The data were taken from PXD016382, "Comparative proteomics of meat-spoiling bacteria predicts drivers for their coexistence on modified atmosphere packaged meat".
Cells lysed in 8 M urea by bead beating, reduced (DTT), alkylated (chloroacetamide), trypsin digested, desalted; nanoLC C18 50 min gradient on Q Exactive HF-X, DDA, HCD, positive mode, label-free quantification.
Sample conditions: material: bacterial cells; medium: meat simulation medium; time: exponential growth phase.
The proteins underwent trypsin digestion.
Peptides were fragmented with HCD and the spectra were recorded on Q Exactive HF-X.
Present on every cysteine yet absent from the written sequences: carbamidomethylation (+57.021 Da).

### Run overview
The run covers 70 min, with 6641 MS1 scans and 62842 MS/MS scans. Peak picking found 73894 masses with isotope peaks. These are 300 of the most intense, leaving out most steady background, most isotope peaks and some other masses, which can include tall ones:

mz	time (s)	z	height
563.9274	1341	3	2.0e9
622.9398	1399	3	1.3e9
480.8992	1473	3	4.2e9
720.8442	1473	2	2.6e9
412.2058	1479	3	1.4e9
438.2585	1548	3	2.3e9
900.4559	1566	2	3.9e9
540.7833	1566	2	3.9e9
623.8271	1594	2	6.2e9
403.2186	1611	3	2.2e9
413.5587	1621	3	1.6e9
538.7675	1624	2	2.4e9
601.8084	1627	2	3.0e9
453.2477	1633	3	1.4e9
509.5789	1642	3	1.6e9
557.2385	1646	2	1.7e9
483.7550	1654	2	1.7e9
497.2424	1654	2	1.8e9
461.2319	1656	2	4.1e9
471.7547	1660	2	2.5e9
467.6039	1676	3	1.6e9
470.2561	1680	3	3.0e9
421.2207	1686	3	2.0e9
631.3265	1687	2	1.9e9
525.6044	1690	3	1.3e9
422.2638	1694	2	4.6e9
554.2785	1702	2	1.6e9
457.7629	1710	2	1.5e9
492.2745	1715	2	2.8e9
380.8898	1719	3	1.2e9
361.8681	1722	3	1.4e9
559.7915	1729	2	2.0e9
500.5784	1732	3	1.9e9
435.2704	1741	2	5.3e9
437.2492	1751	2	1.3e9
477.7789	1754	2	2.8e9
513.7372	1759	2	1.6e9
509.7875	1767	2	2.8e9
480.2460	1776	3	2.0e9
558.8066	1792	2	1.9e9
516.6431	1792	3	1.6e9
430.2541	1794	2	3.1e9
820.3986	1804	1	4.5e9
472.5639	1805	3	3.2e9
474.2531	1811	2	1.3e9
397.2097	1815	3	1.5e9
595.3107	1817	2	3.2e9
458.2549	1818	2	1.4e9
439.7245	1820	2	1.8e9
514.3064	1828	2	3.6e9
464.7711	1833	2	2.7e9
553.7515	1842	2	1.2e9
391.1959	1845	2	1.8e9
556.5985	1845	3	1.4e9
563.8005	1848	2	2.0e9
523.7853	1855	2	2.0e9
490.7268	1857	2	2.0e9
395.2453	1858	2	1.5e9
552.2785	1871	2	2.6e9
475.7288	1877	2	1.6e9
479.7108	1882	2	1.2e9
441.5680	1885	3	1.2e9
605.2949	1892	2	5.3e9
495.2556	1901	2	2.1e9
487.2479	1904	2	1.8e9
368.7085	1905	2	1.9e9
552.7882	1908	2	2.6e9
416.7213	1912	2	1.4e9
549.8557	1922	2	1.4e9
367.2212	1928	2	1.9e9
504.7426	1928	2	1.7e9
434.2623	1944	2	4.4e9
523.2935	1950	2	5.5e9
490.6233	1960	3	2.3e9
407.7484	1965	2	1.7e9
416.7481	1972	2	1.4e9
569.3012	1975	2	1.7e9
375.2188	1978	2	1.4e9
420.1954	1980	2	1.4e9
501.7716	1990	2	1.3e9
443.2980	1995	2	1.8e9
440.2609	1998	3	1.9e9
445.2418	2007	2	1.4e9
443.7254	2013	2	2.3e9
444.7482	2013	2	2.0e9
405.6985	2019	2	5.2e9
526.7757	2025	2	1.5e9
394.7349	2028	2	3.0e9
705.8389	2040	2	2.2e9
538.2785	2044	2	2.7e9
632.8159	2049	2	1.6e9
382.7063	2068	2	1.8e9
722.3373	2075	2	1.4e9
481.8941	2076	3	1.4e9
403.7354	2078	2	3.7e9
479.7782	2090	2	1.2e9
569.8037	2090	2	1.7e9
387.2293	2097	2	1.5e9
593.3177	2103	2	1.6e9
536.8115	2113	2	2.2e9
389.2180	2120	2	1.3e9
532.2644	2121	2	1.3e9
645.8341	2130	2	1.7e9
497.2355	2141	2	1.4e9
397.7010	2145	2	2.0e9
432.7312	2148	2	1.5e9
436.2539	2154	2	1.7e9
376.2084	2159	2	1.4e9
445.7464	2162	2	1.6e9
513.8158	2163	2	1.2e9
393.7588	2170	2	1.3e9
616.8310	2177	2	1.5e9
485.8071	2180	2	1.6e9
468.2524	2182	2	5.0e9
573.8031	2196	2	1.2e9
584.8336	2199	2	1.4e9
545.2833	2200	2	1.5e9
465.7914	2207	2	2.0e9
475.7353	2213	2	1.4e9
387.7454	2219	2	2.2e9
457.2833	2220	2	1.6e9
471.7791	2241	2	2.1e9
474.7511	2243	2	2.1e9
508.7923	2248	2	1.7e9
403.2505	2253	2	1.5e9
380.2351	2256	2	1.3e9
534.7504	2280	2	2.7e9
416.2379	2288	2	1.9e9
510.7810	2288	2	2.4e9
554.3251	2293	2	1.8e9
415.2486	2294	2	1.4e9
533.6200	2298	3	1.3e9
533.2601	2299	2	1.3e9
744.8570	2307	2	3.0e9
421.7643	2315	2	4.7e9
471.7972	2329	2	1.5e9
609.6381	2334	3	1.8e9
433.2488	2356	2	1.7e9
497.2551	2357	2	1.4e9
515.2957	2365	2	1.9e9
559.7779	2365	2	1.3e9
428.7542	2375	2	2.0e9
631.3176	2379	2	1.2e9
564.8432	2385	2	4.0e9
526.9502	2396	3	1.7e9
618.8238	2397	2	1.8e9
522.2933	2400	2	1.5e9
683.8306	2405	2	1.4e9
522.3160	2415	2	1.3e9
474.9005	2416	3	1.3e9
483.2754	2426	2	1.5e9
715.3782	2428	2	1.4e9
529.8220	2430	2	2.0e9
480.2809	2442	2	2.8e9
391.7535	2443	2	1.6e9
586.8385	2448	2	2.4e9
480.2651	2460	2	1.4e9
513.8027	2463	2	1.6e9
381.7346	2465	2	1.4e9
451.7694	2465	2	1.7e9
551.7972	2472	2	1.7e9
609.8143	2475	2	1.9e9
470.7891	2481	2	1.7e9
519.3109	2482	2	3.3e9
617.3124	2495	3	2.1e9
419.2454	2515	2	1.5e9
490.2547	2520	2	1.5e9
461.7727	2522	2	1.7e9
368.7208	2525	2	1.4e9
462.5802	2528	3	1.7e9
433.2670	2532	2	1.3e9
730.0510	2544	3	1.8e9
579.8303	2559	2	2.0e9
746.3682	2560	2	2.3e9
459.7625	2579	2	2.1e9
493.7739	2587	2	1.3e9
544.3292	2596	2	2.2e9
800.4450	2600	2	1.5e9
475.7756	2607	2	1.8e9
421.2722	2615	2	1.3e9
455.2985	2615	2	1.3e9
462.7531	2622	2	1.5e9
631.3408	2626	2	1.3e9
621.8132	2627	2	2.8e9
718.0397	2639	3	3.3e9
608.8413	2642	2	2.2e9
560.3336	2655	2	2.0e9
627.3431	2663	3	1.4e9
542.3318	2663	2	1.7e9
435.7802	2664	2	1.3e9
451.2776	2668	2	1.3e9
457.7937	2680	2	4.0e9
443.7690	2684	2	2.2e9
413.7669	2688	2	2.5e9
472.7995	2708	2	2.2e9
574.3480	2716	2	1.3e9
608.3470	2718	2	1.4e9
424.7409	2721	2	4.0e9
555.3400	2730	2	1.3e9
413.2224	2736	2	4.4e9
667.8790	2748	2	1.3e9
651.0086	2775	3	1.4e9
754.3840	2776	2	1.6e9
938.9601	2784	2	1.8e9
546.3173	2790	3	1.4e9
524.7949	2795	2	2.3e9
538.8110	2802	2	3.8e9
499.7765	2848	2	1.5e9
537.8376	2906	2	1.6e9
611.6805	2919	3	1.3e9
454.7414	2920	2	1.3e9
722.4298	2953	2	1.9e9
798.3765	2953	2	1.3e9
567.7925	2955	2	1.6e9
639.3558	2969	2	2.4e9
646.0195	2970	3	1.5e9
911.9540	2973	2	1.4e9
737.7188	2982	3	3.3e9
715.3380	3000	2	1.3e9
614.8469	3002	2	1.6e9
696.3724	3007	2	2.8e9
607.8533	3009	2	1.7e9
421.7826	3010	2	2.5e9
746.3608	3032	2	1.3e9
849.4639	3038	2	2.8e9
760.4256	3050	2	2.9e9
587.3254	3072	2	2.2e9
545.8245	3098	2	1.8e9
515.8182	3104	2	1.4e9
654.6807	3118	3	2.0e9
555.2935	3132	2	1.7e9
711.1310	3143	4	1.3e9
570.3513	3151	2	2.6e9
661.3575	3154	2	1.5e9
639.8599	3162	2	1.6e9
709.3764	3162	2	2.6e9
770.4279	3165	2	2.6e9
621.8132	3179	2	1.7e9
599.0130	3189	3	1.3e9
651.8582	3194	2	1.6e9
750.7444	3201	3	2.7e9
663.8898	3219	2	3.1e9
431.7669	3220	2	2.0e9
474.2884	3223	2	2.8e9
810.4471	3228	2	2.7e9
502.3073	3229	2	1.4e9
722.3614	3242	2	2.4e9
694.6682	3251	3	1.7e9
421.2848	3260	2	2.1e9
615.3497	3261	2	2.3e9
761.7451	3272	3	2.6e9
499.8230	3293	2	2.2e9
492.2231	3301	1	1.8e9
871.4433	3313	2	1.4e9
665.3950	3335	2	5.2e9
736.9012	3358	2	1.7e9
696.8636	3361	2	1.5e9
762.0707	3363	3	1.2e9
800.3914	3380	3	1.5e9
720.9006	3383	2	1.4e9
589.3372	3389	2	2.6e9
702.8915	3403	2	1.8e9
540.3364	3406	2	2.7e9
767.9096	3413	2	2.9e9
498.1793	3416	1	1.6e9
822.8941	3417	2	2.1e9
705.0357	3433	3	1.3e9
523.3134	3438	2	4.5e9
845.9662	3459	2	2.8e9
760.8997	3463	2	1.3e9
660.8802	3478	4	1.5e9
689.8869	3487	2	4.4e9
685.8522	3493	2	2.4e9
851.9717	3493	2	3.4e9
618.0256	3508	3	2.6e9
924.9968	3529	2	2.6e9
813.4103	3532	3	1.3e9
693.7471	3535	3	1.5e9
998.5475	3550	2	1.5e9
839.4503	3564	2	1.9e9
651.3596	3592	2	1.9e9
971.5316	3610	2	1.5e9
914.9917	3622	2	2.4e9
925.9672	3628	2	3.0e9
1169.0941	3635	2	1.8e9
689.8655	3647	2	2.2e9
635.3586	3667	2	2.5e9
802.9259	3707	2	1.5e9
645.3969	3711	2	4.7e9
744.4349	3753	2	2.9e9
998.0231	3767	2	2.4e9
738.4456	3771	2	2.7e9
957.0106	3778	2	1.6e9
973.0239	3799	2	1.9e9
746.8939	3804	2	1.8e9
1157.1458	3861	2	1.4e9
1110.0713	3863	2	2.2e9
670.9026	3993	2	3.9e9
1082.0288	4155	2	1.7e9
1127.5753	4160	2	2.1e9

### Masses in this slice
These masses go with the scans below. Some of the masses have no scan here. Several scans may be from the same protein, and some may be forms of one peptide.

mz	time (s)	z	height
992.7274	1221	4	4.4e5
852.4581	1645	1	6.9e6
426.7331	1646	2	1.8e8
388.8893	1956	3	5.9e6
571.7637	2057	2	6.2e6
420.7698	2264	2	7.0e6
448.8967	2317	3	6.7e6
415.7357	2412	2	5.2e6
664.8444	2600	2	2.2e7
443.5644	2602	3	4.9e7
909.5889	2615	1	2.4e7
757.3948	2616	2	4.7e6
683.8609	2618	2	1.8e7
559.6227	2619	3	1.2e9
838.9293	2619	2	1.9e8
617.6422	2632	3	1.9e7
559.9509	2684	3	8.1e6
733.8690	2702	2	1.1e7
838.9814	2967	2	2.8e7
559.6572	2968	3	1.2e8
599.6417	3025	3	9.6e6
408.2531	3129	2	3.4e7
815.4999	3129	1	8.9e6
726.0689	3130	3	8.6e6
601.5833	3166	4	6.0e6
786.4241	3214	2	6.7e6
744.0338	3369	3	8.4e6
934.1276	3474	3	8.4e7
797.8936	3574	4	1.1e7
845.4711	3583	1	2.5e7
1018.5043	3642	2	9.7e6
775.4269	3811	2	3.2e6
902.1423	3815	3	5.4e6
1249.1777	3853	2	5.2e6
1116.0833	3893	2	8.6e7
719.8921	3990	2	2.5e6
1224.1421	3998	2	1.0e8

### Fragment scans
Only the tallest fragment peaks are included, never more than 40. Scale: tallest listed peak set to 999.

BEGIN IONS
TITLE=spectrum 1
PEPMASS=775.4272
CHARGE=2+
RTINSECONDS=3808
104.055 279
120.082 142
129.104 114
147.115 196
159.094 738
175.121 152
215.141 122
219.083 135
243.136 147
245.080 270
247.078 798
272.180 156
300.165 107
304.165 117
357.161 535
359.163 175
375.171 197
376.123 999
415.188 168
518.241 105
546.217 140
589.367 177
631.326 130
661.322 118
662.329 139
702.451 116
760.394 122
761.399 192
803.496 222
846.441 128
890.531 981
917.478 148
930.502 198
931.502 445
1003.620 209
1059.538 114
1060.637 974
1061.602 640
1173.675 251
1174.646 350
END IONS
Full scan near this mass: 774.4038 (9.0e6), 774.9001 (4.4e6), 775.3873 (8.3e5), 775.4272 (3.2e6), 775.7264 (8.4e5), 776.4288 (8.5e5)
Rank 1: MDELGISTLSELIK at M+1
Assignment confidence: 99%
Source protein: Dihydroorotate dehydrogenase (pyrD, A0AAW9K2G5)
Peak assignments:
m/z 376.123: b3
m/z 890.531: y8
m/z 1060.637: y10
m/z 247.078: b2
m/z 104.055: imm. M
m/z 245.080: internal DE
m/z 803.496: y7
m/z 1003.620: y9
m/z 147.115: y1
m/z 589.367: y5
m/z 415.188: internal DELG
m/z 243.136: internal EL
m/z 219.083: a2
m/z 215.141: internal TL
m/z 702.451: y6
m/z 129.104: y1-H2O

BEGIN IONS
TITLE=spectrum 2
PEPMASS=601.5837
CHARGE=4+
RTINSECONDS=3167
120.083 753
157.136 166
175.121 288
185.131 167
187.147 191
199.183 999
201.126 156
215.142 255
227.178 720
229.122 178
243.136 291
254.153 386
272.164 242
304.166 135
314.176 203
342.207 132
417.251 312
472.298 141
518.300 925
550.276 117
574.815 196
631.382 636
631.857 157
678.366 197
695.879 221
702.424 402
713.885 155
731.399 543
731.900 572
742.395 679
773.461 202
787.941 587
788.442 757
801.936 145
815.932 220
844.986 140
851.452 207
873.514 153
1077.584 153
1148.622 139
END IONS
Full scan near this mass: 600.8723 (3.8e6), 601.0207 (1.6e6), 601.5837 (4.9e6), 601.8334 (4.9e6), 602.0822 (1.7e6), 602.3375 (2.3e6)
Rank 1: ASLLPIHAHTENAAGFAALTLER
Assignment confidence: 98%
Source protein: MBL fold metallo-hydrolase (RAK27_07335, A0AAW9JXV8)
Peak assignments:
m/z 199.183: internal LL-CO
m/z 518.300: y4
m/z 120.083: imm. F
m/z 227.178: internal LL
m/z 742.395: b15^2
m/z 631.382: y5
m/z 702.424: y6
m/z 254.153: b3-H2O
m/z 417.251: y3
m/z 243.136: internal LE
m/z 175.121: y1
m/z 215.142: internal LT
m/z 272.164: b3
m/z 815.932: b16^2
m/z 851.452: b17^2
m/z 773.461: y7
m/z 678.366: b13^2
m/z 187.147: internal LT-CO
m/z 185.131: internal AL
m/z 157.136: internal AL-CO
m/z 201.126: internal SL
m/z 713.885: b14^2
m/z 304.166: y2

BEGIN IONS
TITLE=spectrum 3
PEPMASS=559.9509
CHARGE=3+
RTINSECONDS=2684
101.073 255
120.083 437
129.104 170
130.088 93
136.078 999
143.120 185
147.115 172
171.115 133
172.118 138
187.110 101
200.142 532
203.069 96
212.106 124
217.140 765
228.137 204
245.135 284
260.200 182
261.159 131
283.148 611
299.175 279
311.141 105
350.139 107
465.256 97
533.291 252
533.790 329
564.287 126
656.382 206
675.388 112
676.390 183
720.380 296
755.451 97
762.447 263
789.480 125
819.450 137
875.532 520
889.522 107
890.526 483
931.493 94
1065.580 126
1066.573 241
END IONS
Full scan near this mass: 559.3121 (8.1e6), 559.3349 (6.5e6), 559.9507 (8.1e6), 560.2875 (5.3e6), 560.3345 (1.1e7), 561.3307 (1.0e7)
Rank 1: YFSDVPDATAHVN[+0.9840]LK
Assignment confidence: 55%
Source protein: Ribosome hibernation promoting factor (raiA, A0AAW9K517), if the peptide is right
Peak assignments:
m/z 136.078: imm. Y
m/z 283.148: a2
m/z 120.083: imm. F
m/z 533.790: y10^2
m/z 1066.573: y10
m/z 260.200: y2
m/z 147.115: y1
m/z 129.104: y1-H2O
m/z 350.139: internal FSD
m/z 311.141: b2
m/z 465.256: internal HVN[+0.9840]L
m/z 130.088: y1-NH3

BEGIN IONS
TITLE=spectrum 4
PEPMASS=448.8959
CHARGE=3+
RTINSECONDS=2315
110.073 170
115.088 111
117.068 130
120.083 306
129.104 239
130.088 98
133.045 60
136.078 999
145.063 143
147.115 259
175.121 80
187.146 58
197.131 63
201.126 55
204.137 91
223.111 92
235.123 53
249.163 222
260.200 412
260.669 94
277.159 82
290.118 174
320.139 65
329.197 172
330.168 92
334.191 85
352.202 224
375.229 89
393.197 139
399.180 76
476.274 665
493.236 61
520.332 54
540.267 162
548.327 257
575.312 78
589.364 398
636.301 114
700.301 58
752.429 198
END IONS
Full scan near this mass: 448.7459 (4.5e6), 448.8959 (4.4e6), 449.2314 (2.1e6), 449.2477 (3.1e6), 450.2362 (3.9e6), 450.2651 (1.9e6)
Rank 1: TLHPVPCFAM[+15.9949]R
Assignment confidence: 99%
Source protein: MBL fold metallo-hydrolase (RAK27_07335, A0AAW9JXV8)
Peak assignments:
m/z 120.083: imm. F
m/z 548.327: b5
m/z 352.202: b3
m/z 329.197: y3-CH4SO
m/z 110.073: imm. H
m/z 540.267: y4
m/z 393.197: y3
m/z 636.301: y5-CH4SO
m/z 334.191: b3-H2O
m/z 175.121: y1
m/z 399.180: y6^2
m/z 197.131: b2-H2O
m/z 133.045: imm. C(cam)
m/z 187.146: a2
m/z 700.301: y5
m/z 520.332: a5
Probable co-eluting peptide: GSYITDIK/2 at m/z 448.75, with b2 145.063, y1 147.115, y2 260.200, y3 375.229, y4 476.274, y5 589.364, y6 752.429

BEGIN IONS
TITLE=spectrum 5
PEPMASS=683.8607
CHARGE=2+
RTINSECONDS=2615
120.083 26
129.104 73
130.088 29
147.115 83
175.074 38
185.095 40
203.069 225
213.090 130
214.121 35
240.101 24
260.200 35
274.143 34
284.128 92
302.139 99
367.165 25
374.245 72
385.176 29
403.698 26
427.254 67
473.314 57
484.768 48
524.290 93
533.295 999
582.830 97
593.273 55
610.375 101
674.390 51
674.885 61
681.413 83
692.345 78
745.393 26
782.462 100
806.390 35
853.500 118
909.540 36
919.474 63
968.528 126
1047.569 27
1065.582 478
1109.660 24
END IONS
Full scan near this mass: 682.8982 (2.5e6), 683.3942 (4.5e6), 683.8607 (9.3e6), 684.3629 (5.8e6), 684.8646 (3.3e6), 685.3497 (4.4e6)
Rank 1: SDVPDATAHVNLK
Assignment confidence: 99%
Source protein: Ribosome hibernation promoting factor (raiA, A0AAW9K517)
Peak assignments:
m/z 533.295: y10^2
m/z 1065.582: y10
m/z 203.069: b2
m/z 213.090: internal PD
m/z 968.528: y9
m/z 853.500: y8
m/z 610.375: y5
m/z 782.462: y7
m/z 302.139: b3
m/z 582.830: y11^2
m/z 524.290: y10-H2O^2
m/z 284.128: b3-H2O
m/z 147.115: y1
m/z 681.413: y6
m/z 129.104: y1-H2O
m/z 374.245: y3
m/z 427.254: y8^2
m/z 473.314: y4
m/z 593.273: internal PDATAH
m/z 484.768: y9^2
m/z 185.095: internal PD-CO
m/z 175.074: a2
m/z 260.200: y2
m/z 214.121: internal VN
m/z 274.143: a3
m/z 385.176: internal PDAT
m/z 130.088: y1-NH3
m/z 1047.569: y10-H2O

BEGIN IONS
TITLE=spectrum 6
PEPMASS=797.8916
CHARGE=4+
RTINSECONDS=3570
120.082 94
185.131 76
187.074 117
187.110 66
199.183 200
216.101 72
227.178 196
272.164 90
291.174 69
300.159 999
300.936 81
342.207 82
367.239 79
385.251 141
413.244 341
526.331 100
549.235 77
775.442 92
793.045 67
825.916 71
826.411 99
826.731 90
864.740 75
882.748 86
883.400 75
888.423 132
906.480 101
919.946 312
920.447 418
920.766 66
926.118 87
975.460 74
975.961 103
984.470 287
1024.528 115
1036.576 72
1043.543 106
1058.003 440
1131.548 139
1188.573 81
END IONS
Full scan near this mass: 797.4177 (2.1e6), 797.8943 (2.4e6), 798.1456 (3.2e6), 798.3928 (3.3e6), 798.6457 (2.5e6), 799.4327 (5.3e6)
Rank 1: ADLLLADTNFFEGMENHQVHMTSLEVAR
Assignment confidence: 90%
Source protein: MBL fold metallo-hydrolase (RAK27_07335, A0AAW9JXV8)
Peak assignments:
m/z 300.159: b3
m/z 1058.003: y18^2
m/z 920.447: y16^2+i
m/z 413.244: b4
m/z 919.946: y16^2
m/z 984.470: y17^2
m/z 199.183: internal LL-CO
m/z 227.178: internal LL
m/z 385.251: a4
m/z 1131.548: y19^2
m/z 888.423: y23^3
m/z 187.074: b2
m/z 1043.543: y9
m/z 975.961: y17-NH3^2
m/z 906.480: y8
m/z 526.331: b5
m/z 826.411: y14^2+i
m/z 120.082: imm. F
m/z 775.442: y7
m/z 272.164: a3
m/z 926.118: y24^3
m/z 342.207: internal DLL
m/z 185.131: internal LA
m/z 864.740: y22^3
m/z 975.460: y17-H2O^2
m/z 216.101: internal TN
m/z 825.916: y14^2

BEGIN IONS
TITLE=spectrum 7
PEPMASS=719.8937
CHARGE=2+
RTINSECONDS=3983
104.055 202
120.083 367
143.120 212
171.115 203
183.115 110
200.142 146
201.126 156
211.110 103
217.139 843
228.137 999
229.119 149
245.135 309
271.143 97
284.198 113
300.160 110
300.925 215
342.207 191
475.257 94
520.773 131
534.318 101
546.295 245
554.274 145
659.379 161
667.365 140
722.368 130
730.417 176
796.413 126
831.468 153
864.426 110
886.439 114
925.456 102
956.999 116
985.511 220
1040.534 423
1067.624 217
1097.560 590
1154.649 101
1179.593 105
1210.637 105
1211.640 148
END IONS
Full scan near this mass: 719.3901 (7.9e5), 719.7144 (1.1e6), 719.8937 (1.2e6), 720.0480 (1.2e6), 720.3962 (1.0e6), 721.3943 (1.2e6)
Rank 1: LNIGPFEITFMR at M+1
Assignment confidence: 99%
Source protein: MBL fold metallo-hydrolase (RAK27_07335, A0AAW9JXV8)
Peak assignments:
m/z 228.137: b2
m/z 1097.560: y9
m/z 1040.534: y8
m/z 120.083: imm. F
m/z 143.120: internal IG-CO
m/z 171.115: internal IG
m/z 104.055: imm. M
m/z 1211.640: y10+i
m/z 200.142: a2
m/z 554.274: y4
m/z 667.365: y5
m/z 520.773: y8^2
m/z 796.413: y6
m/z 1210.637: y10
m/z 211.110: b2-NH3
m/z 925.456: y7-H2O

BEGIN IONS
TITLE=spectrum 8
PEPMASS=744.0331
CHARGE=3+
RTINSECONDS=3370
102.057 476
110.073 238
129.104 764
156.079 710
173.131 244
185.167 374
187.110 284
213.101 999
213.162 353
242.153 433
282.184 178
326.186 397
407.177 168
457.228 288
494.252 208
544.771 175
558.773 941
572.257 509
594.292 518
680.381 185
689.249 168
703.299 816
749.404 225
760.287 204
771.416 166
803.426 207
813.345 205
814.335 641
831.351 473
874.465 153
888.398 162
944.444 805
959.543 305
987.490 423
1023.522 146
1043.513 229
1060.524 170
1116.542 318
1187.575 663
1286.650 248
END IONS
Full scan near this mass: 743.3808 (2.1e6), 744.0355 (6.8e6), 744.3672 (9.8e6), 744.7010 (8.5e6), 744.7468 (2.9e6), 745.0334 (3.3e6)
Rank 1: VSLKPMDSEEAVLQMDMLGH
Assignment confidence: 99%
Source protein: Ribosome hibernation promoting factor (raiA, A0AAW9K517)
Peak assignments:
m/z 213.101: y2
m/z 558.773: b10^2
m/z 703.299: y6
m/z 944.444: y8
m/z 156.079: y1
m/z 1187.575: b11
m/z 814.335: y7-NH3
m/z 594.292: b11^2
m/z 572.257: y5
m/z 102.057: imm. E
m/z 242.153: internal LQ
m/z 987.490: b9
m/z 326.186: y3
m/z 185.167: internal VL-CO
m/z 213.162: internal VL
m/z 1116.542: b10
m/z 457.228: y4
m/z 187.110: b2
m/z 1286.650: b12
m/z 110.073: imm. H
m/z 1043.513: y9
m/z 494.252: b9^2
m/z 813.345: y7-H2O
m/z 282.184: b3-H2O
m/z 407.177: y7-H2O^2
m/z 689.249: internal PMDSEE
m/z 771.416: b7

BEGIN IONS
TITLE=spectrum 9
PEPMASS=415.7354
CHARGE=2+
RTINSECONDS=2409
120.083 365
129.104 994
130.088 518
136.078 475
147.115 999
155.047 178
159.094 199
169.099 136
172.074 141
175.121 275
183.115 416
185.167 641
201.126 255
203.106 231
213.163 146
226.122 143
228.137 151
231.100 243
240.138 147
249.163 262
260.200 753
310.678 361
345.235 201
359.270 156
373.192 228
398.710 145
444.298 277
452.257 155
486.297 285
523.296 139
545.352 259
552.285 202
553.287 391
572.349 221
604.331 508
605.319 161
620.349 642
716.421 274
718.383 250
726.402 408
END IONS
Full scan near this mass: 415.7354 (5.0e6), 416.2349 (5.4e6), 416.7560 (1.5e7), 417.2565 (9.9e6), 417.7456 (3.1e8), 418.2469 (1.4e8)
Rank 1: NGNWVIK
Assignment confidence: 99%
Source protein: OsmC family protein (RAK27_02480, A0AAW9JV45)
Peak assignments:
m/z 147.115: y1
m/z 129.104: y1-H2O
m/z 260.200: y2
m/z 130.088: y1-NH3
m/z 716.421: y6
m/z 545.352: y4
m/z 159.094: imm. W
m/z 155.047: b2-NH3
m/z 359.270: y3
m/z 172.074: b2

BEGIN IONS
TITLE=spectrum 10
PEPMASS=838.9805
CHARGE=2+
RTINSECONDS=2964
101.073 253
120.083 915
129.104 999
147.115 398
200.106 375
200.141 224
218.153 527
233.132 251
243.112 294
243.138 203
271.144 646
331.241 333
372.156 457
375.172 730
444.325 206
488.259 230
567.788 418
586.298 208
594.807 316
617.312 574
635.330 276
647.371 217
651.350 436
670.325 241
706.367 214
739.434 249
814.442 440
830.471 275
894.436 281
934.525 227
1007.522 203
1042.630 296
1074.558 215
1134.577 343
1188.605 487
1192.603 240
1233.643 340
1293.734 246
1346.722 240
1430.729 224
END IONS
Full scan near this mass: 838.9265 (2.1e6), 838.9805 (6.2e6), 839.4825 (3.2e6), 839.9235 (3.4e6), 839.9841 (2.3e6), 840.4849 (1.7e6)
Rank 1: AQAINHAEGIEVLLAK
Assignment confidence: 99%
Source protein: MBL fold metallo-hydrolase (RAK27_07335, A0AAW9JXV8)
Peak assignments:
m/z 129.104: y1-H2O
m/z 271.144: b3
m/z 218.153: y2
m/z 567.788: b11^2
m/z 147.115: y1
m/z 200.106: b2
m/z 1134.577: b11
m/z 1233.643: b12
m/z 331.241: y3
m/z 1042.630: y10
m/z 635.330: b6
m/z 830.471: parent-NH3^2
m/z 101.073: imm. Q
m/z 739.434: y14^2
m/z 1293.734: y12
m/z 1346.722: b13
m/z 200.141: y2-H2O
m/z 647.371: y12^2
m/z 706.367: b7
m/z 444.325: y4

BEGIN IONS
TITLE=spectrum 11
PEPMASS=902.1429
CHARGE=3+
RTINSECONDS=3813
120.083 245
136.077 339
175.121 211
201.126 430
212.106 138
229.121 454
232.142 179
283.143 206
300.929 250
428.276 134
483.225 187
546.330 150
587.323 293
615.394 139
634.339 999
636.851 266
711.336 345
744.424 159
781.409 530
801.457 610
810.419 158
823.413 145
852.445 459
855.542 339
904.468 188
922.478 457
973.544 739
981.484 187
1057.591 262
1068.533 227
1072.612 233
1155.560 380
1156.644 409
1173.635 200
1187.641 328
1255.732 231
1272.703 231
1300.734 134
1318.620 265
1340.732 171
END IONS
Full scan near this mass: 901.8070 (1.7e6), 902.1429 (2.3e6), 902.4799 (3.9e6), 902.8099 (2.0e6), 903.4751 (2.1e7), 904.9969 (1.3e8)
Rank 1: EKGFDFVVPNAAELDVATGELDIVR
Assignment confidence: 90%
Source protein: Ribosome hibernation promoting factor (raiA, A0AAW9K517)
Peak assignments:
m/z 973.544: y9
m/z 801.457: y7
m/z 922.478: b8
m/z 1187.641: y11
m/z 120.083: imm. F
m/z 1072.612: y10
m/z 175.121: y1
m/z 283.143: internal PNA
m/z 904.468: b8-H2O
m/z 483.225: internal PNAAE
m/z 823.413: b7
m/z 615.394: y5
m/z 1300.734: y12

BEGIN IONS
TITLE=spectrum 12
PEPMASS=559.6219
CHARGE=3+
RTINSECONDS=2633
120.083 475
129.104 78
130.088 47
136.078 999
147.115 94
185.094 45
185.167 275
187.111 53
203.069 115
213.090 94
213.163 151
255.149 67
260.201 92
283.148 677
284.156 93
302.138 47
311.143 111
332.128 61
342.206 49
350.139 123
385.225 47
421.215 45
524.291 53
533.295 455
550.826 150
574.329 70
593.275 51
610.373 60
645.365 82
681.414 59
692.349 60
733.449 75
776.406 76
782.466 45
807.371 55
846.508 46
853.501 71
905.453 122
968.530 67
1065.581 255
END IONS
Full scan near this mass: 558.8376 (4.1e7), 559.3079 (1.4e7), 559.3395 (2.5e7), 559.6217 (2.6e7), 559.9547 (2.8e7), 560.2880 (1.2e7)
Against scan 5, the neutral mass is about 310.14 Da heavier. The two peak together, so the shorter may have broken off the longer in the ion source. Shared peaks include scan 5's y2, y5, y6, y7, y8, y9, y10 and y10^2.
Rank 1: YFSDVPDATAHVNLK
Assignment confidence: 99%
Source protein: Ribosome hibernation promoting factor (raiA, A0AAW9K517)
Peak assignments:
m/z 136.078: imm. Y
m/z 283.148: a2
m/z 120.083: imm. F
m/z 533.295: y10^2
m/z 1065.581: y10
m/z 350.139: internal FSD
m/z 203.069: internal SD
m/z 311.143: b2
m/z 213.090: internal PD
m/z 147.115: y1
m/z 260.201: y2
m/z 129.104: y1-H2O
m/z 853.501: y8
m/z 968.530: y9
m/z 332.128: internal FSD-H2O
m/z 610.373: y5
m/z 681.414: y6
m/z 524.291: y10-H2O^2
m/z 593.275: internal PDATAH
m/z 302.138: internal SDV
m/z 130.088: y1-NH3
m/z 185.094: internal PD-CO
m/z 782.466: y7

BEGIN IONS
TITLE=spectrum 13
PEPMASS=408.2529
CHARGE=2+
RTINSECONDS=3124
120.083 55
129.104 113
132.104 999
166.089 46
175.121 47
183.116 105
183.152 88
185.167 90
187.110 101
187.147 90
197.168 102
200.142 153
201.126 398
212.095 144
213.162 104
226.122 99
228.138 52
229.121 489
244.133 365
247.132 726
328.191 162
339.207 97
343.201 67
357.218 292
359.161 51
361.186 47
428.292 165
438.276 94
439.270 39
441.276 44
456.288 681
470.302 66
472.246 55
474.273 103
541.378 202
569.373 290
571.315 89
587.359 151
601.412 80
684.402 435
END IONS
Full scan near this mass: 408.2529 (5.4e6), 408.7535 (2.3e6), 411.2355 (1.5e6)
Rank 1: KDLVIDL
Assignment confidence: 98%
Source protein: MBL fold metallo-hydrolase (RAK27_07335, A0AAW9JXV8)
Peak assignments:
m/z 132.104: y1
m/z 247.132: y2
m/z 456.288: b4
m/z 229.121: y2-H2O
m/z 684.402: b6
m/z 244.133: b2
m/z 357.218: b3
m/z 569.373: b5
m/z 541.378: a5
m/z 428.292: a4
m/z 328.191: internal DLV
m/z 213.162: internal LV
m/z 226.122: b2-H2O
m/z 339.207: b3-H2O
m/z 438.276: b4-H2O
m/z 185.167: internal LV-CO
m/z 441.276: y4-H2O

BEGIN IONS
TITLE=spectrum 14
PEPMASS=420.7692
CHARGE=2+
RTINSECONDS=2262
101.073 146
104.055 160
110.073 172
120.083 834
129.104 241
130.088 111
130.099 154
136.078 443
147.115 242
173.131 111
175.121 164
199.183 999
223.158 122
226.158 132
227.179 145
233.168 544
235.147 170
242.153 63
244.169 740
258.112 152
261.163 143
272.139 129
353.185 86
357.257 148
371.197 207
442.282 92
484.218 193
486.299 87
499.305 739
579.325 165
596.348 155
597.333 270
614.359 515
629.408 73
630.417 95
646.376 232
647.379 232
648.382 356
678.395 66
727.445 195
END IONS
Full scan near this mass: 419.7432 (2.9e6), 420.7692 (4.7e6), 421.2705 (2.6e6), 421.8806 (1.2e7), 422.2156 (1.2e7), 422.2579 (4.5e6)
Rank 1: LIQELPK
Assignment confidence: 99%
Source protein: Dihydroorotate dehydrogenase (pyrD, A0AAW9K2G5)
Peak assignments:
m/z 199.183: a2
m/z 244.169: y2
m/z 614.359: y5
m/z 597.333: y5-NH3
m/z 147.115: y1
m/z 129.104: y1-H2O
m/z 371.197: internal IQE
m/z 727.445: y6
m/z 596.348: y5-H2O
m/z 357.257: y3
m/z 101.073: imm. Q
m/z 227.179: b2
m/z 226.158: y2-H2O
m/z 130.088: y1-NH3
m/z 486.299: y4
m/z 353.185: internal IQE-H2O

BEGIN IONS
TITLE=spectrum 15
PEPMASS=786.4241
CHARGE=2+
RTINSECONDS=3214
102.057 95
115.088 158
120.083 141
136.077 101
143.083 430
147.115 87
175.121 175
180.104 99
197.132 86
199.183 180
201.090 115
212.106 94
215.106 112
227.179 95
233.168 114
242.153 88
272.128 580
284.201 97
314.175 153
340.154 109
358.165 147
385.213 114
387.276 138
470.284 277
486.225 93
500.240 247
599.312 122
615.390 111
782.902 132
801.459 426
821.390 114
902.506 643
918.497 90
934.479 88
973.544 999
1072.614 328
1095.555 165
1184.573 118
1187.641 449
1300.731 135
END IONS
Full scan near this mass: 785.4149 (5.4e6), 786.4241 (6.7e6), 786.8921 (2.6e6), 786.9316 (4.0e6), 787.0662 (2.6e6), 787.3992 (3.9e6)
Compared with scan 11, this peptide measures about 1132.57 Da lighter. Shared peaks include scan 11's y1, y5, y7, y9, y10, y11 and y12.
Rank 1: AAELDVATGELDIVR
Assignment confidence: 99%
Source protein: Ribosome hibernation promoting factor (raiA, A0AAW9K517)
Peak assignments:
m/z 973.544: y9
m/z 902.506: y8
m/z 272.128: b3
m/z 1187.641: y11
m/z 143.083: b2
m/z 801.459: y7
m/z 1072.614: y10
m/z 500.240: b5
m/z 175.121: y1
m/z 115.088: a2
m/z 314.175: internal AEL
m/z 358.165: internal ELD
m/z 387.276: y3
m/z 1300.731: y12
m/z 599.312: b6
m/z 201.090: internal AE
m/z 385.213: b4
m/z 215.106: internal DV
m/z 615.390: y5
m/z 340.154: internal ELD-H2O
m/z 102.057: imm. E

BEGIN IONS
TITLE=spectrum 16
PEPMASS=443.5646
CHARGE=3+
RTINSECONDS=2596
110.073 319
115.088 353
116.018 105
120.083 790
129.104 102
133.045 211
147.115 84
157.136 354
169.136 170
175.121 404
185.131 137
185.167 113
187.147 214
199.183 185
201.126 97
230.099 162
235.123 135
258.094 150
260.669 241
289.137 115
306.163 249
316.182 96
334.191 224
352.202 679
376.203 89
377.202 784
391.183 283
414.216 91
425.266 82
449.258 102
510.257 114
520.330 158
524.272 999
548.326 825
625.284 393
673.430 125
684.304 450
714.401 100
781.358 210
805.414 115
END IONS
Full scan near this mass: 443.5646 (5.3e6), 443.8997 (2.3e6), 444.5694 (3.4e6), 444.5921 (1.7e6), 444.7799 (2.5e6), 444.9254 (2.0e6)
Compared with scan 4, the neutral mass is about 15.99 Da lighter. Recurring here: scan 4's b3, b5 and y1. Shifted by that mass, divided by the ion's charge: scan 4's y3 to 377.202, y4 to 524.272, y5 to 684.304, y6^2 to 391.183.
Rank 1: TLHPVPCFAMR
Assignment confidence: 99%
Source protein: MBL fold metallo-hydrolase (RAK27_07335, A0AAW9JXV8)
Peak assignments:
m/z 524.272: y4
m/z 548.326: b5
m/z 120.083: imm. F
m/z 377.202: y3
m/z 352.202: b3
m/z 684.304: y5
m/z 175.121: y1
m/z 110.073: imm. H
m/z 391.183: y6^2
m/z 306.163: y2
m/z 334.191: b3-H2O
m/z 187.147: a2
m/z 133.045: imm. C(cam)
m/z 781.358: y6
m/z 230.099: internal PC-CO
m/z 520.330: a5
m/z 258.094: internal PC
m/z 235.123: internal HP
m/z 289.137: y2-NH3
m/z 805.414: b7
m/z 449.258: b4

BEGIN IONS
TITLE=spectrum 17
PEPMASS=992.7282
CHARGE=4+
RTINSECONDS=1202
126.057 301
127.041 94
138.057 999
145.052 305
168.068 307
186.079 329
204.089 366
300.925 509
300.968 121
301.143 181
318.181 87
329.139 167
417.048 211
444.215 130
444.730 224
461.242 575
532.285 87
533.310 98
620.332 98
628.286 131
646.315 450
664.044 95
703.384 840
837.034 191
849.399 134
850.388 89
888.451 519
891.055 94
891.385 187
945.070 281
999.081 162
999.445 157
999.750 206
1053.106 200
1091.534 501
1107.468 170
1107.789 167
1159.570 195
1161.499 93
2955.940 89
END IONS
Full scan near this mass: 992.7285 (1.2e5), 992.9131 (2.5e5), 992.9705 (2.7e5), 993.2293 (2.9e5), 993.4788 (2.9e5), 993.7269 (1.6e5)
Rank 1: not identified

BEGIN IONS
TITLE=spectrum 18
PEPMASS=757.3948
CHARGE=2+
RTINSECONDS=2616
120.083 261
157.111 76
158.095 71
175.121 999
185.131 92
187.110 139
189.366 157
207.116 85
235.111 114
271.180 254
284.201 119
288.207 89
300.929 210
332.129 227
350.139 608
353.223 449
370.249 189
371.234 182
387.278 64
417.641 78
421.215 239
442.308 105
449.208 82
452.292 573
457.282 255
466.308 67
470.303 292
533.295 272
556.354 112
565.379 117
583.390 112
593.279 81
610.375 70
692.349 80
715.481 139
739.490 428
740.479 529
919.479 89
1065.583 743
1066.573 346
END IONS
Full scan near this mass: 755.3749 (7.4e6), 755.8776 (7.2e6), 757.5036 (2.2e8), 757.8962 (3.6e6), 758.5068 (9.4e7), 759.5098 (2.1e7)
Against scan 5, the neutral mass is about 147.07 Da heavier. Shared peaks include that scan's y5, y10 and y10^2. Moved by the same mass: scan 5's b2 to 350.139 (b3 here), b3 to 449.208 (b4 here).
Rank 1: FSDVPDATAHVNLK
Assignment confidence: 65%
Source protein: Ribosome hibernation promoting factor (raiA, A0AAW9K517), if the peptide is right
Peak assignments:
m/z 1065.583: y10
m/z 350.139: b3
m/z 533.295: y10^2
m/z 120.083: imm. F
m/z 421.215: a4
m/z 332.129: b3-H2O
m/z 235.111: b2
m/z 207.116: a2
m/z 449.208: b4
m/z 593.279: internal PDATAH
m/z 610.375: y5

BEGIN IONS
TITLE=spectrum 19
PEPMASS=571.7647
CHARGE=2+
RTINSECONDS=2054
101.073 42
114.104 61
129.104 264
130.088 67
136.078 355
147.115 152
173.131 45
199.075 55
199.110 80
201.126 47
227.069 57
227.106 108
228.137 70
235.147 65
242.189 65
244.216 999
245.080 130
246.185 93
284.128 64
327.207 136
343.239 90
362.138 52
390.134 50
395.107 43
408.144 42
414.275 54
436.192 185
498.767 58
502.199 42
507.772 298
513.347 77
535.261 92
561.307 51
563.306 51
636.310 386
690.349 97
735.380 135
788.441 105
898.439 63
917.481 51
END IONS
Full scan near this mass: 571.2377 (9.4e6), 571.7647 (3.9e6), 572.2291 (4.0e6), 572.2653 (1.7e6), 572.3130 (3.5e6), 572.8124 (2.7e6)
Rank 1: EDYVTVCEK
Assignment confidence: 99%
Source protein: Dihydroorotate dehydrogenase (pyrD, A0AAW9K2G5)
Peak assignments:
m/z 636.310: y5
m/z 136.078: imm. Y
m/z 129.104: y1-H2O
m/z 436.192: y3
m/z 147.115: y1
m/z 735.380: y6
m/z 245.080: b2
m/z 535.261: y4
m/z 130.088: y1-NH3
m/z 898.439: y7
m/z 227.069: b2-H2O
m/z 390.134: b3-H2O
m/z 408.144: b3

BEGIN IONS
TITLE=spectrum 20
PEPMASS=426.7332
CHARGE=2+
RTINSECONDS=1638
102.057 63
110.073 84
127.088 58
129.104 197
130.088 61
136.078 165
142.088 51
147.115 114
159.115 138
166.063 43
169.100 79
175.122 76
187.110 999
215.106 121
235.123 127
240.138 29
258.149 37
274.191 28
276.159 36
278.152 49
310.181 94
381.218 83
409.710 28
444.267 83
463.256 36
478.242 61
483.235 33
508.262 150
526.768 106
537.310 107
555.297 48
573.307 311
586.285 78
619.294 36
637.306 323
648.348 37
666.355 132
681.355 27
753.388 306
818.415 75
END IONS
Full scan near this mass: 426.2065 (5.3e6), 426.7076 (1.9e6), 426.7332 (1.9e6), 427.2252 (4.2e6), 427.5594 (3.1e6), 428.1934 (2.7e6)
Rank 1: VSEGVAYK
Assignment confidence: 99%
Source protein: MBL fold metallo-hydrolase (RAK27_07335, A0AAW9JXV8)
Peak assignments:
m/z 187.110: b2
m/z 753.388: y7
m/z 129.104: y1-H2O
m/z 136.078: imm. Y
m/z 159.115: a2
m/z 666.355: y6
m/z 147.115: y1
m/z 537.310: y5
m/z 310.181: y2
m/z 381.218: y3
m/z 169.100: b2-H2O
m/z 102.057: imm. E
m/z 130.088: y1-NH3
m/z 648.348: y6-H2O

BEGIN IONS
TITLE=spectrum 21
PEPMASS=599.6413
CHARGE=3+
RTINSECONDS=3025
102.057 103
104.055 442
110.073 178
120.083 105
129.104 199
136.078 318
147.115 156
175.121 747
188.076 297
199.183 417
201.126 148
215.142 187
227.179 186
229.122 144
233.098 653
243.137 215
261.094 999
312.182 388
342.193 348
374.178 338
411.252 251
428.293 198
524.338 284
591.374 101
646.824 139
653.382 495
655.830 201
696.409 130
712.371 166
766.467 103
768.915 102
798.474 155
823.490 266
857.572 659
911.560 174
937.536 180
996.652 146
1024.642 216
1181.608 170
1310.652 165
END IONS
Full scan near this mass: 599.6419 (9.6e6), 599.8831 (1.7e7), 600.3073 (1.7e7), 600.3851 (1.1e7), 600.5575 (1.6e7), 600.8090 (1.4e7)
Rank 1: MELIEDENGLELVHR
Assignment confidence: 99%
Source protein: OsmC family protein (RAK27_02480, A0AAW9JV45)
Peak assignments:
m/z 261.094: b2
m/z 175.121: y1
m/z 233.098: a2
m/z 653.382: y5
m/z 104.055: imm. M
m/z 199.183: internal LI-CO
m/z 312.182: y2
m/z 374.178: b3
m/z 524.338: y4
m/z 823.490: y7
m/z 411.252: y3
m/z 243.137: internal EL
m/z 655.830: y11^2
m/z 215.142: internal EL-CO
m/z 227.179: internal LI
m/z 937.536: y8
m/z 110.073: imm. H
m/z 1181.608: y10
m/z 712.371: y12^2
m/z 1310.652: y11
m/z 646.824: y11-H2O^2
m/z 102.057: imm. E
m/z 766.467: y6
m/z 768.915: y13^2

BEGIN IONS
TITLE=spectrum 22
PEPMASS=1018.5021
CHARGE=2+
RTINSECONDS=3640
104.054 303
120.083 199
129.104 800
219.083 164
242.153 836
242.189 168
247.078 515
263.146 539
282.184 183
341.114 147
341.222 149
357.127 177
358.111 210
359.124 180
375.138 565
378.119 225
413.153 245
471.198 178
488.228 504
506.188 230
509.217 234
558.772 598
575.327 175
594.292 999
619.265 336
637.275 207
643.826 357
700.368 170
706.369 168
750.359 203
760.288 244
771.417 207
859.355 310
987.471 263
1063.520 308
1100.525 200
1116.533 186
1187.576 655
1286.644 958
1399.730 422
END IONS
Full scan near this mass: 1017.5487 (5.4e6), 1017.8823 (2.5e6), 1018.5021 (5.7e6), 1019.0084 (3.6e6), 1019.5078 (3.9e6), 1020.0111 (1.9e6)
Compared with scan 8, this peptide measures about 194.09 Da lighter. Recurring here: that scan's b7, b10, b10^2, b11, b11^2 and b12. Shifted by that mass: scan 8's y4 to 263.146 (y2 here), y6 to 509.217 (y4 here), y8 to 750.359 (y6 here).
Rank 1: VSLKPMDSEEAVLQMDML
Assignment confidence: 90%
Source protein: Ribosome hibernation promoting factor (raiA, A0AAW9K517)
Peak assignments:
m/z 594.292: b11^2
m/z 1286.644: b12
m/z 242.153: internal LQ
m/z 1187.576: b11
m/z 558.772: b10^2
m/z 375.138: internal QMD
m/z 263.146: y2
m/z 247.078: internal MD
m/z 1399.730: b13
m/z 643.826: b12^2
m/z 619.265: y5-H2O
m/z 104.054: imm. M
m/z 509.217: y4
m/z 378.119: internal MDM
m/z 637.275: y5
m/z 771.417: b7
m/z 750.359: y6
m/z 1116.533: b10
m/z 282.184: b3-H2O
m/z 700.368: b13^2
m/z 242.189: internal LK
m/z 219.083: internal MD-CO
m/z 341.222: internal VLQ

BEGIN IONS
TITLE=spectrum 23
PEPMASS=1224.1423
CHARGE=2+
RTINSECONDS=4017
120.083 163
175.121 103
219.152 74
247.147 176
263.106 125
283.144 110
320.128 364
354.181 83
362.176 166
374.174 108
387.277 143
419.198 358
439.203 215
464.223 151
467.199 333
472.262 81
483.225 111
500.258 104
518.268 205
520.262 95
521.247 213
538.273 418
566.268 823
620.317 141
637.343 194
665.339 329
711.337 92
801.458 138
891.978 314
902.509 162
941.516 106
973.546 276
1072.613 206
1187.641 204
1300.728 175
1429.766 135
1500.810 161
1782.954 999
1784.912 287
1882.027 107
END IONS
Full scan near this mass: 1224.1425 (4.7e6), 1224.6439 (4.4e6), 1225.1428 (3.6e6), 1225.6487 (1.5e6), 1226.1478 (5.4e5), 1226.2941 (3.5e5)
Against scan 11, this peptide measures about 257.14 Da lighter. Shared peaks include that scan's y1, y7, y9, y10, y11 and y12. Shifted by that mass: that scan's b7 to 566.268 (b5 here), b8 to 665.339 (b6 here).
Rank 1: GFDFVVPNAAELDVATGELDIVR
Assignment confidence: 99%
Source protein: Ribosome hibernation promoting factor (raiA, A0AAW9K517)
Peak assignments:
m/z 1782.954: y17
m/z 566.268: b5
m/z 538.273: a5
m/z 320.128: b3
m/z 467.199: b4
m/z 665.339: b6
m/z 891.978: y17^2
m/z 973.546: y9
m/z 439.203: a4
m/z 1072.613: y10
m/z 1187.641: y11
m/z 637.343: a6
m/z 247.147: internal FV
m/z 1300.728: y12
m/z 362.176: internal DFV
m/z 120.083: imm. F
m/z 902.509: y8
m/z 1500.810: y14
m/z 387.277: y3
m/z 801.458: y7
m/z 1429.766: y13
m/z 263.106: internal FD
m/z 483.225: internal PNAAE
m/z 283.144: internal PNA
m/z 1882.027: y18
m/z 941.516: y18^2
m/z 175.121: y1
m/z 354.181: internal PNAA
m/z 219.152: internal FV-CO

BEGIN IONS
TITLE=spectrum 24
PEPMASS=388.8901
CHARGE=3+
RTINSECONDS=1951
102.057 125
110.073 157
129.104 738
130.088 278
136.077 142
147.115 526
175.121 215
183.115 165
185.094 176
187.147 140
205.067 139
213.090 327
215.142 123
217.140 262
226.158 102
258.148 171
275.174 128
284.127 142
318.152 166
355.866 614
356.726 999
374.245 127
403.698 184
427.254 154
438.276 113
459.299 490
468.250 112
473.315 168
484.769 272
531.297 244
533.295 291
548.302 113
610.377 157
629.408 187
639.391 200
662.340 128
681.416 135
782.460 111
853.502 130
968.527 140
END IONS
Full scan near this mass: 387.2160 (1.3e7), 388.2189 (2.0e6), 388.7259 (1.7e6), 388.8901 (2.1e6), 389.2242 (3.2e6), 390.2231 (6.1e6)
Compared with scan 5, the neutral mass is about 202.06 Da lighter. Recurring here: that scan's y5, y6, y7, y8, y8^2, y9, y9^2 and y10^2.
Rank 1: VPDATAHVNLK
Assignment confidence: 99%
Source protein: Ribosome hibernation promoting factor (raiA, A0AAW9K517)
Peak assignments:
m/z 129.104: y1-H2O
m/z 355.866: y10^3
m/z 147.115: y1
m/z 533.295: y10^2
m/z 130.088: y1-NH3
m/z 484.769: y9^2
m/z 473.315: y4
m/z 110.073: imm. H
m/z 610.377: y5
m/z 427.254: y8^2
m/z 284.127: internal PDA
m/z 968.527: y9
m/z 681.416: y6
m/z 853.502: y8
m/z 374.245: y3
m/z 782.460: y7

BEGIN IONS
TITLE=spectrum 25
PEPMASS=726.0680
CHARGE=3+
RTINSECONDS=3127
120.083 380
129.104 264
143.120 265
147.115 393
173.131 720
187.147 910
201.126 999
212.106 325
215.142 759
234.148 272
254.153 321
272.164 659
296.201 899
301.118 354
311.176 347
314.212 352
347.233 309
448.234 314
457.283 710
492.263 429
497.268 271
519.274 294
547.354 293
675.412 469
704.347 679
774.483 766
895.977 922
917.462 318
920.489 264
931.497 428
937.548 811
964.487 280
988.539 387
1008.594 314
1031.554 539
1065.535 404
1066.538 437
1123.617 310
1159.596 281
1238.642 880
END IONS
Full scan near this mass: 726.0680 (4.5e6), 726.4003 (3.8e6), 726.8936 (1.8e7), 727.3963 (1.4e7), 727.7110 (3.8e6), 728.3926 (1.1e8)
Rank 1: ISLAPNVHAIELNVSCPNVK at M+1
Assignment confidence: 90%
Source protein: Dihydroorotate dehydrogenase (pyrD, A0AAW9K2G5)
Peak assignments:
m/z 201.126: b2
m/z 895.977: y16^2
m/z 296.201: b3-H2O
m/z 173.131: a2
m/z 457.283: y4
m/z 704.347: y6
m/z 272.164: internal SLA
m/z 1031.554: y19^2
m/z 931.497: y17^2
m/z 147.115: y1
m/z 314.212: b3
m/z 311.176: internal PNV
m/z 254.153: internal SLA-H2O
m/z 917.462: y8
m/z 448.234: internal PNVH
m/z 519.274: internal PNVHA
m/z 1159.596: y10
m/z 129.104: y1-H2O

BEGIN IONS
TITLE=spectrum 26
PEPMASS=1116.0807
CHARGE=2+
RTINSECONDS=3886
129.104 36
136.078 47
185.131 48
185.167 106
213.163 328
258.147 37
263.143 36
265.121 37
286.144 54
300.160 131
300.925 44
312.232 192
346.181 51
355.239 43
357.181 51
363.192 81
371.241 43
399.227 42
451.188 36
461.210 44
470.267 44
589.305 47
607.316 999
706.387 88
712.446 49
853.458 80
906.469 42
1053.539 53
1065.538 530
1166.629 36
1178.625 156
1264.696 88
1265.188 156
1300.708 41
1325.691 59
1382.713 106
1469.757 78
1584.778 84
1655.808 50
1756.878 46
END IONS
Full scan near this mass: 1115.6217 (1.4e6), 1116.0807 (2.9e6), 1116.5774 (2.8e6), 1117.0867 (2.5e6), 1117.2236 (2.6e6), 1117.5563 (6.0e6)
Rank 1: VLVYTADSGFLPDFVPFSEK
Assignment confidence: 99%
Source protein: MBL fold metallo-hydrolase (RAK27_07335, A0AAW9JXV8)
Peak assignments:
m/z 607.316: y5
m/z 1065.538: y9
m/z 213.163: b2
m/z 312.232: b3
m/z 1178.625: y10
m/z 1382.713: y12
m/z 185.167: a2
m/z 706.387: y6
m/z 1584.778: y14
m/z 363.192: y3
m/z 853.458: y7
m/z 1469.757: y13
m/z 1325.691: y11
m/z 1053.539: b10
m/z 1655.808: y15
m/z 136.078: imm. Y
m/z 589.305: y5-H2O
m/z 1756.878: y16
m/z 461.210: internal PFSE
m/z 906.469: b9
m/z 258.147: y2-H2O
m/z 265.121: internal YT
m/z 451.188: internal YTAD
m/z 263.143: internal VY
m/z 129.104: y1-H2O
m/z 1166.629: b11

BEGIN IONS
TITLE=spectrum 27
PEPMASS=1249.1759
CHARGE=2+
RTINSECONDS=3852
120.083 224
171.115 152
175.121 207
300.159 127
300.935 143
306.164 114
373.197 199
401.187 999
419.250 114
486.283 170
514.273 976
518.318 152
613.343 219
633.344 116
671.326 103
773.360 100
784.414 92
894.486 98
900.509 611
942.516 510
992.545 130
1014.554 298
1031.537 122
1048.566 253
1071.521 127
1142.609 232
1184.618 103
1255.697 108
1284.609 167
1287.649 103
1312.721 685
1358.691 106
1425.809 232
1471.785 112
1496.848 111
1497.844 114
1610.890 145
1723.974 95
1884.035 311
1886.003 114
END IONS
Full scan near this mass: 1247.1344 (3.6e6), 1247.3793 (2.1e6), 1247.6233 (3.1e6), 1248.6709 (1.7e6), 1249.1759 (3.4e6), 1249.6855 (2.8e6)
Rank 1: VAETPSGMLNAIGLQNPGLDVIMR at M+1
Assignment confidence: 99%
Source protein: Dihydroorotate dehydrogenase (pyrD, A0AAW9K2G5)
Peak assignments:
m/z 1312.721: y12
m/z 900.509: y8
m/z 1014.554: y9
m/z 1048.566: y20^2
m/z 1142.609: y10
m/z 1425.809: y13
m/z 175.121: y1
m/z 171.115: b2
m/z 518.318: y4
m/z 1610.890: y15
m/z 300.159: b3
m/z 1071.521: b11
m/z 633.344: y5
m/z 1497.844: y14+i
m/z 306.164: y2
m/z 419.250: y3
m/z 1496.848: y14
m/z 1255.697: y11
m/z 1184.618: b12
m/z 773.360: b8
m/z 1723.974: y16

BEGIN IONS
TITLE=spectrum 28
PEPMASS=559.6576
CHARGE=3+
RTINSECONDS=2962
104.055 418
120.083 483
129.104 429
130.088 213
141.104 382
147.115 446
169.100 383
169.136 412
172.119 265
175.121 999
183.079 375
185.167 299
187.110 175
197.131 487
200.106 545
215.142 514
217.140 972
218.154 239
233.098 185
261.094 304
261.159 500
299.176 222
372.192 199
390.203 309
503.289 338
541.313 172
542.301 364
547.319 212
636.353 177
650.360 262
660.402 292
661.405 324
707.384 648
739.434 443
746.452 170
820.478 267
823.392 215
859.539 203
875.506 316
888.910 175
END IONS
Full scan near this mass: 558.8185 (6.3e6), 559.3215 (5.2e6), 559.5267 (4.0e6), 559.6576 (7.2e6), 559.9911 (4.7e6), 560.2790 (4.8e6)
The same neutral mass as scan 10, in a different charge state and at about the same time. The peaks in common include that scan's b2, y1 and y14^2.
Rank 1: AQAINHAEGIEVLLAK
Assignment confidence: 60%
Source protein: MBL fold metallo-hydrolase (RAK27_07335, A0AAW9JXV8), if the peptide is right
Peak assignments:
m/z 200.106: b2
m/z 147.115: y1
m/z 739.434: y14^2
m/z 183.079: b2-NH3
m/z 130.088: y1-NH3

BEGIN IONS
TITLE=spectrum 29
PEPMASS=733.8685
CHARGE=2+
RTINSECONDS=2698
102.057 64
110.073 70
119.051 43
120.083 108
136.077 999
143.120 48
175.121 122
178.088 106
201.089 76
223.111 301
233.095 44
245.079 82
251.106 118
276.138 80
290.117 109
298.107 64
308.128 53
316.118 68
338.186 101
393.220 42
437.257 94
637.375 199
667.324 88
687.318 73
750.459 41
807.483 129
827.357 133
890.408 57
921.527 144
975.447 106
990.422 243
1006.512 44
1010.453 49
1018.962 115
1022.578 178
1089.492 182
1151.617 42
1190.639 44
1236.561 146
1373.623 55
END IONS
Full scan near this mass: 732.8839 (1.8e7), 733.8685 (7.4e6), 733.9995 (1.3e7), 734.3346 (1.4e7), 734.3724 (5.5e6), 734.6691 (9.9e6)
Rank 1: EDAETNGISIVYR
Assignment confidence: 99%
Source protein: Ribosome hibernation promoting factor (raiA, A0AAW9K517)
Peak assignments:
m/z 136.077: imm. Y
m/z 637.375: y5
m/z 1022.578: y9
m/z 921.527: y8
m/z 807.483: y7
m/z 175.121: y1
m/z 338.186: y2
m/z 437.257: y3
m/z 245.079: b2
m/z 201.089: internal AE
m/z 316.118: b3
m/z 298.107: b3-H2O
m/z 102.057: a1
m/z 1151.617: y10
m/z 750.459: y6

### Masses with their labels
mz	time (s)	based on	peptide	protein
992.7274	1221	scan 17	unassigned	-
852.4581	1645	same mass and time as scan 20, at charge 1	VSEGVAYK	MBL fold metallo-hydrolase (A0AAW9JXV8)
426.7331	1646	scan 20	VSEGVAYK	MBL fold metallo-hydrolase (A0AAW9JXV8)
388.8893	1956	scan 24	VPDATAHVNLK	raiA
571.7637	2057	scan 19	EDYVTVCEK	pyrD
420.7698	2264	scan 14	LIQELPK	pyrD
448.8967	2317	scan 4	TLHPVPCFAM[+15.9949]R	MBL fold metallo-hydrolase (A0AAW9JXV8)
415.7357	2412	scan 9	NGNWVIK	OsmC family protein (A0AAW9JV45)
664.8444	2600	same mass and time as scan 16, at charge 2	TLHPVPCFAMR	MBL fold metallo-hydrolase (A0AAW9JXV8)
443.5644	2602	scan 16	TLHPVPCFAMR	MBL fold metallo-hydrolase (A0AAW9JXV8)
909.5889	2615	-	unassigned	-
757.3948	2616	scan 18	FSDVPDATAHVNLK (uncertain)	raiA, if the peptide is right
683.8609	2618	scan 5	SDVPDATAHVNLK	raiA
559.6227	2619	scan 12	YFSDVPDATAHVNLK	raiA
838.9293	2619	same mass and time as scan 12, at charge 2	YFSDVPDATAHVNLK	raiA
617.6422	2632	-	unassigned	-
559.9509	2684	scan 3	YFSDVPDATAHVN[+0.9840]LK (uncertain)	raiA, if the peptide is right
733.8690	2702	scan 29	EDAETNGISIVYR	raiA
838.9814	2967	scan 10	AQAINHAEGIEVLLAK	MBL fold metallo-hydrolase (A0AAW9JXV8)
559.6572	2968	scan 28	AQAINHAEGIEVLLAK (uncertain)	MBL fold metallo-hydrolase (A0AAW9JXV8), if the peptide is right
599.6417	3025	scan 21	MELIEDENGLELVHR	OsmC family protein (A0AAW9JV45)
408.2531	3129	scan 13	KDLVIDL	MBL fold metallo-hydrolase (A0AAW9JXV8)
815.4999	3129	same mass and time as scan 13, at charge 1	KDLVIDL	MBL fold metallo-hydrolase (A0AAW9JXV8)
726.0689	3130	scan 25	ISLAPNVHAIELNVSCPNVK at M+1	pyrD
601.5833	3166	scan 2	ASLLPIHAHTENAAGFAALTLER	MBL fold metallo-hydrolase (A0AAW9JXV8)
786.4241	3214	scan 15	AAELDVATGELDIVR	raiA
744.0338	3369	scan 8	VSLKPMDSEEAVLQMDMLGH	raiA
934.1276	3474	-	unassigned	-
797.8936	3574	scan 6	ADLLLADTNFFEGMENHQVHMTSLEVAR	MBL fold metallo-hydrolase (A0AAW9JXV8)
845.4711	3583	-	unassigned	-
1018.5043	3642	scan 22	VSLKPMDSEEAVLQMDML	raiA
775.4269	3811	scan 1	MDELGISTLSELIK at M+1	pyrD
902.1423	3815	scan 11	EKGFDFVVPNAAELDVATGELDIVR	raiA
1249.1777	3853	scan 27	VAETPSGMLNAIGLQNPGLDVIMR at M+1	pyrD
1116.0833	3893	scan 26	VLVYTADSGFLPDFVPFSEK	MBL fold metallo-hydrolase (A0AAW9JXV8)
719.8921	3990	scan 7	LNIGPFEITFMR at M+1	MBL fold metallo-hydrolase (A0AAW9JXV8)
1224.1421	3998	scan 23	GFDFVVPNAAELDVATGELDIVR	raiA

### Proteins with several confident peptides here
- Scans 1, 14, 19, 25 and 27: 5 peptides of Dihydroorotate dehydrogenase (pyrD, A0AAW9K2G5). These scans cover residues 60-83, 106-134, 278-284 and 286-299 of its 305 residues.
- Scans 2, 4, 6, 7, 10, 13, 16, 20 and 26: 8 peptides of MBL fold metallo-hydrolase (RAK27_07335, A0AAW9JXV8). These scans cover residues 87-117, 122-144, 153-200 and 226-248 of its 248 residues. Scan 28 may belong here too.
- Scans 5, 8, 11, 12, 15, 22, 23, 24 and 29: 9 peptides of Ribosome hibernation promoting factor (raiA, A0AAW9K517). These scans cover residues 31-45, 102-126, 130-149 and 155-167 of its 179 residues. Scans 3 and 18 may belong here too.
- Scans 9 and 21: 2 peptides of OsmC family protein (RAK27_02480, A0AAW9JV45). These scans cover residues 1-22 of its 125 residues.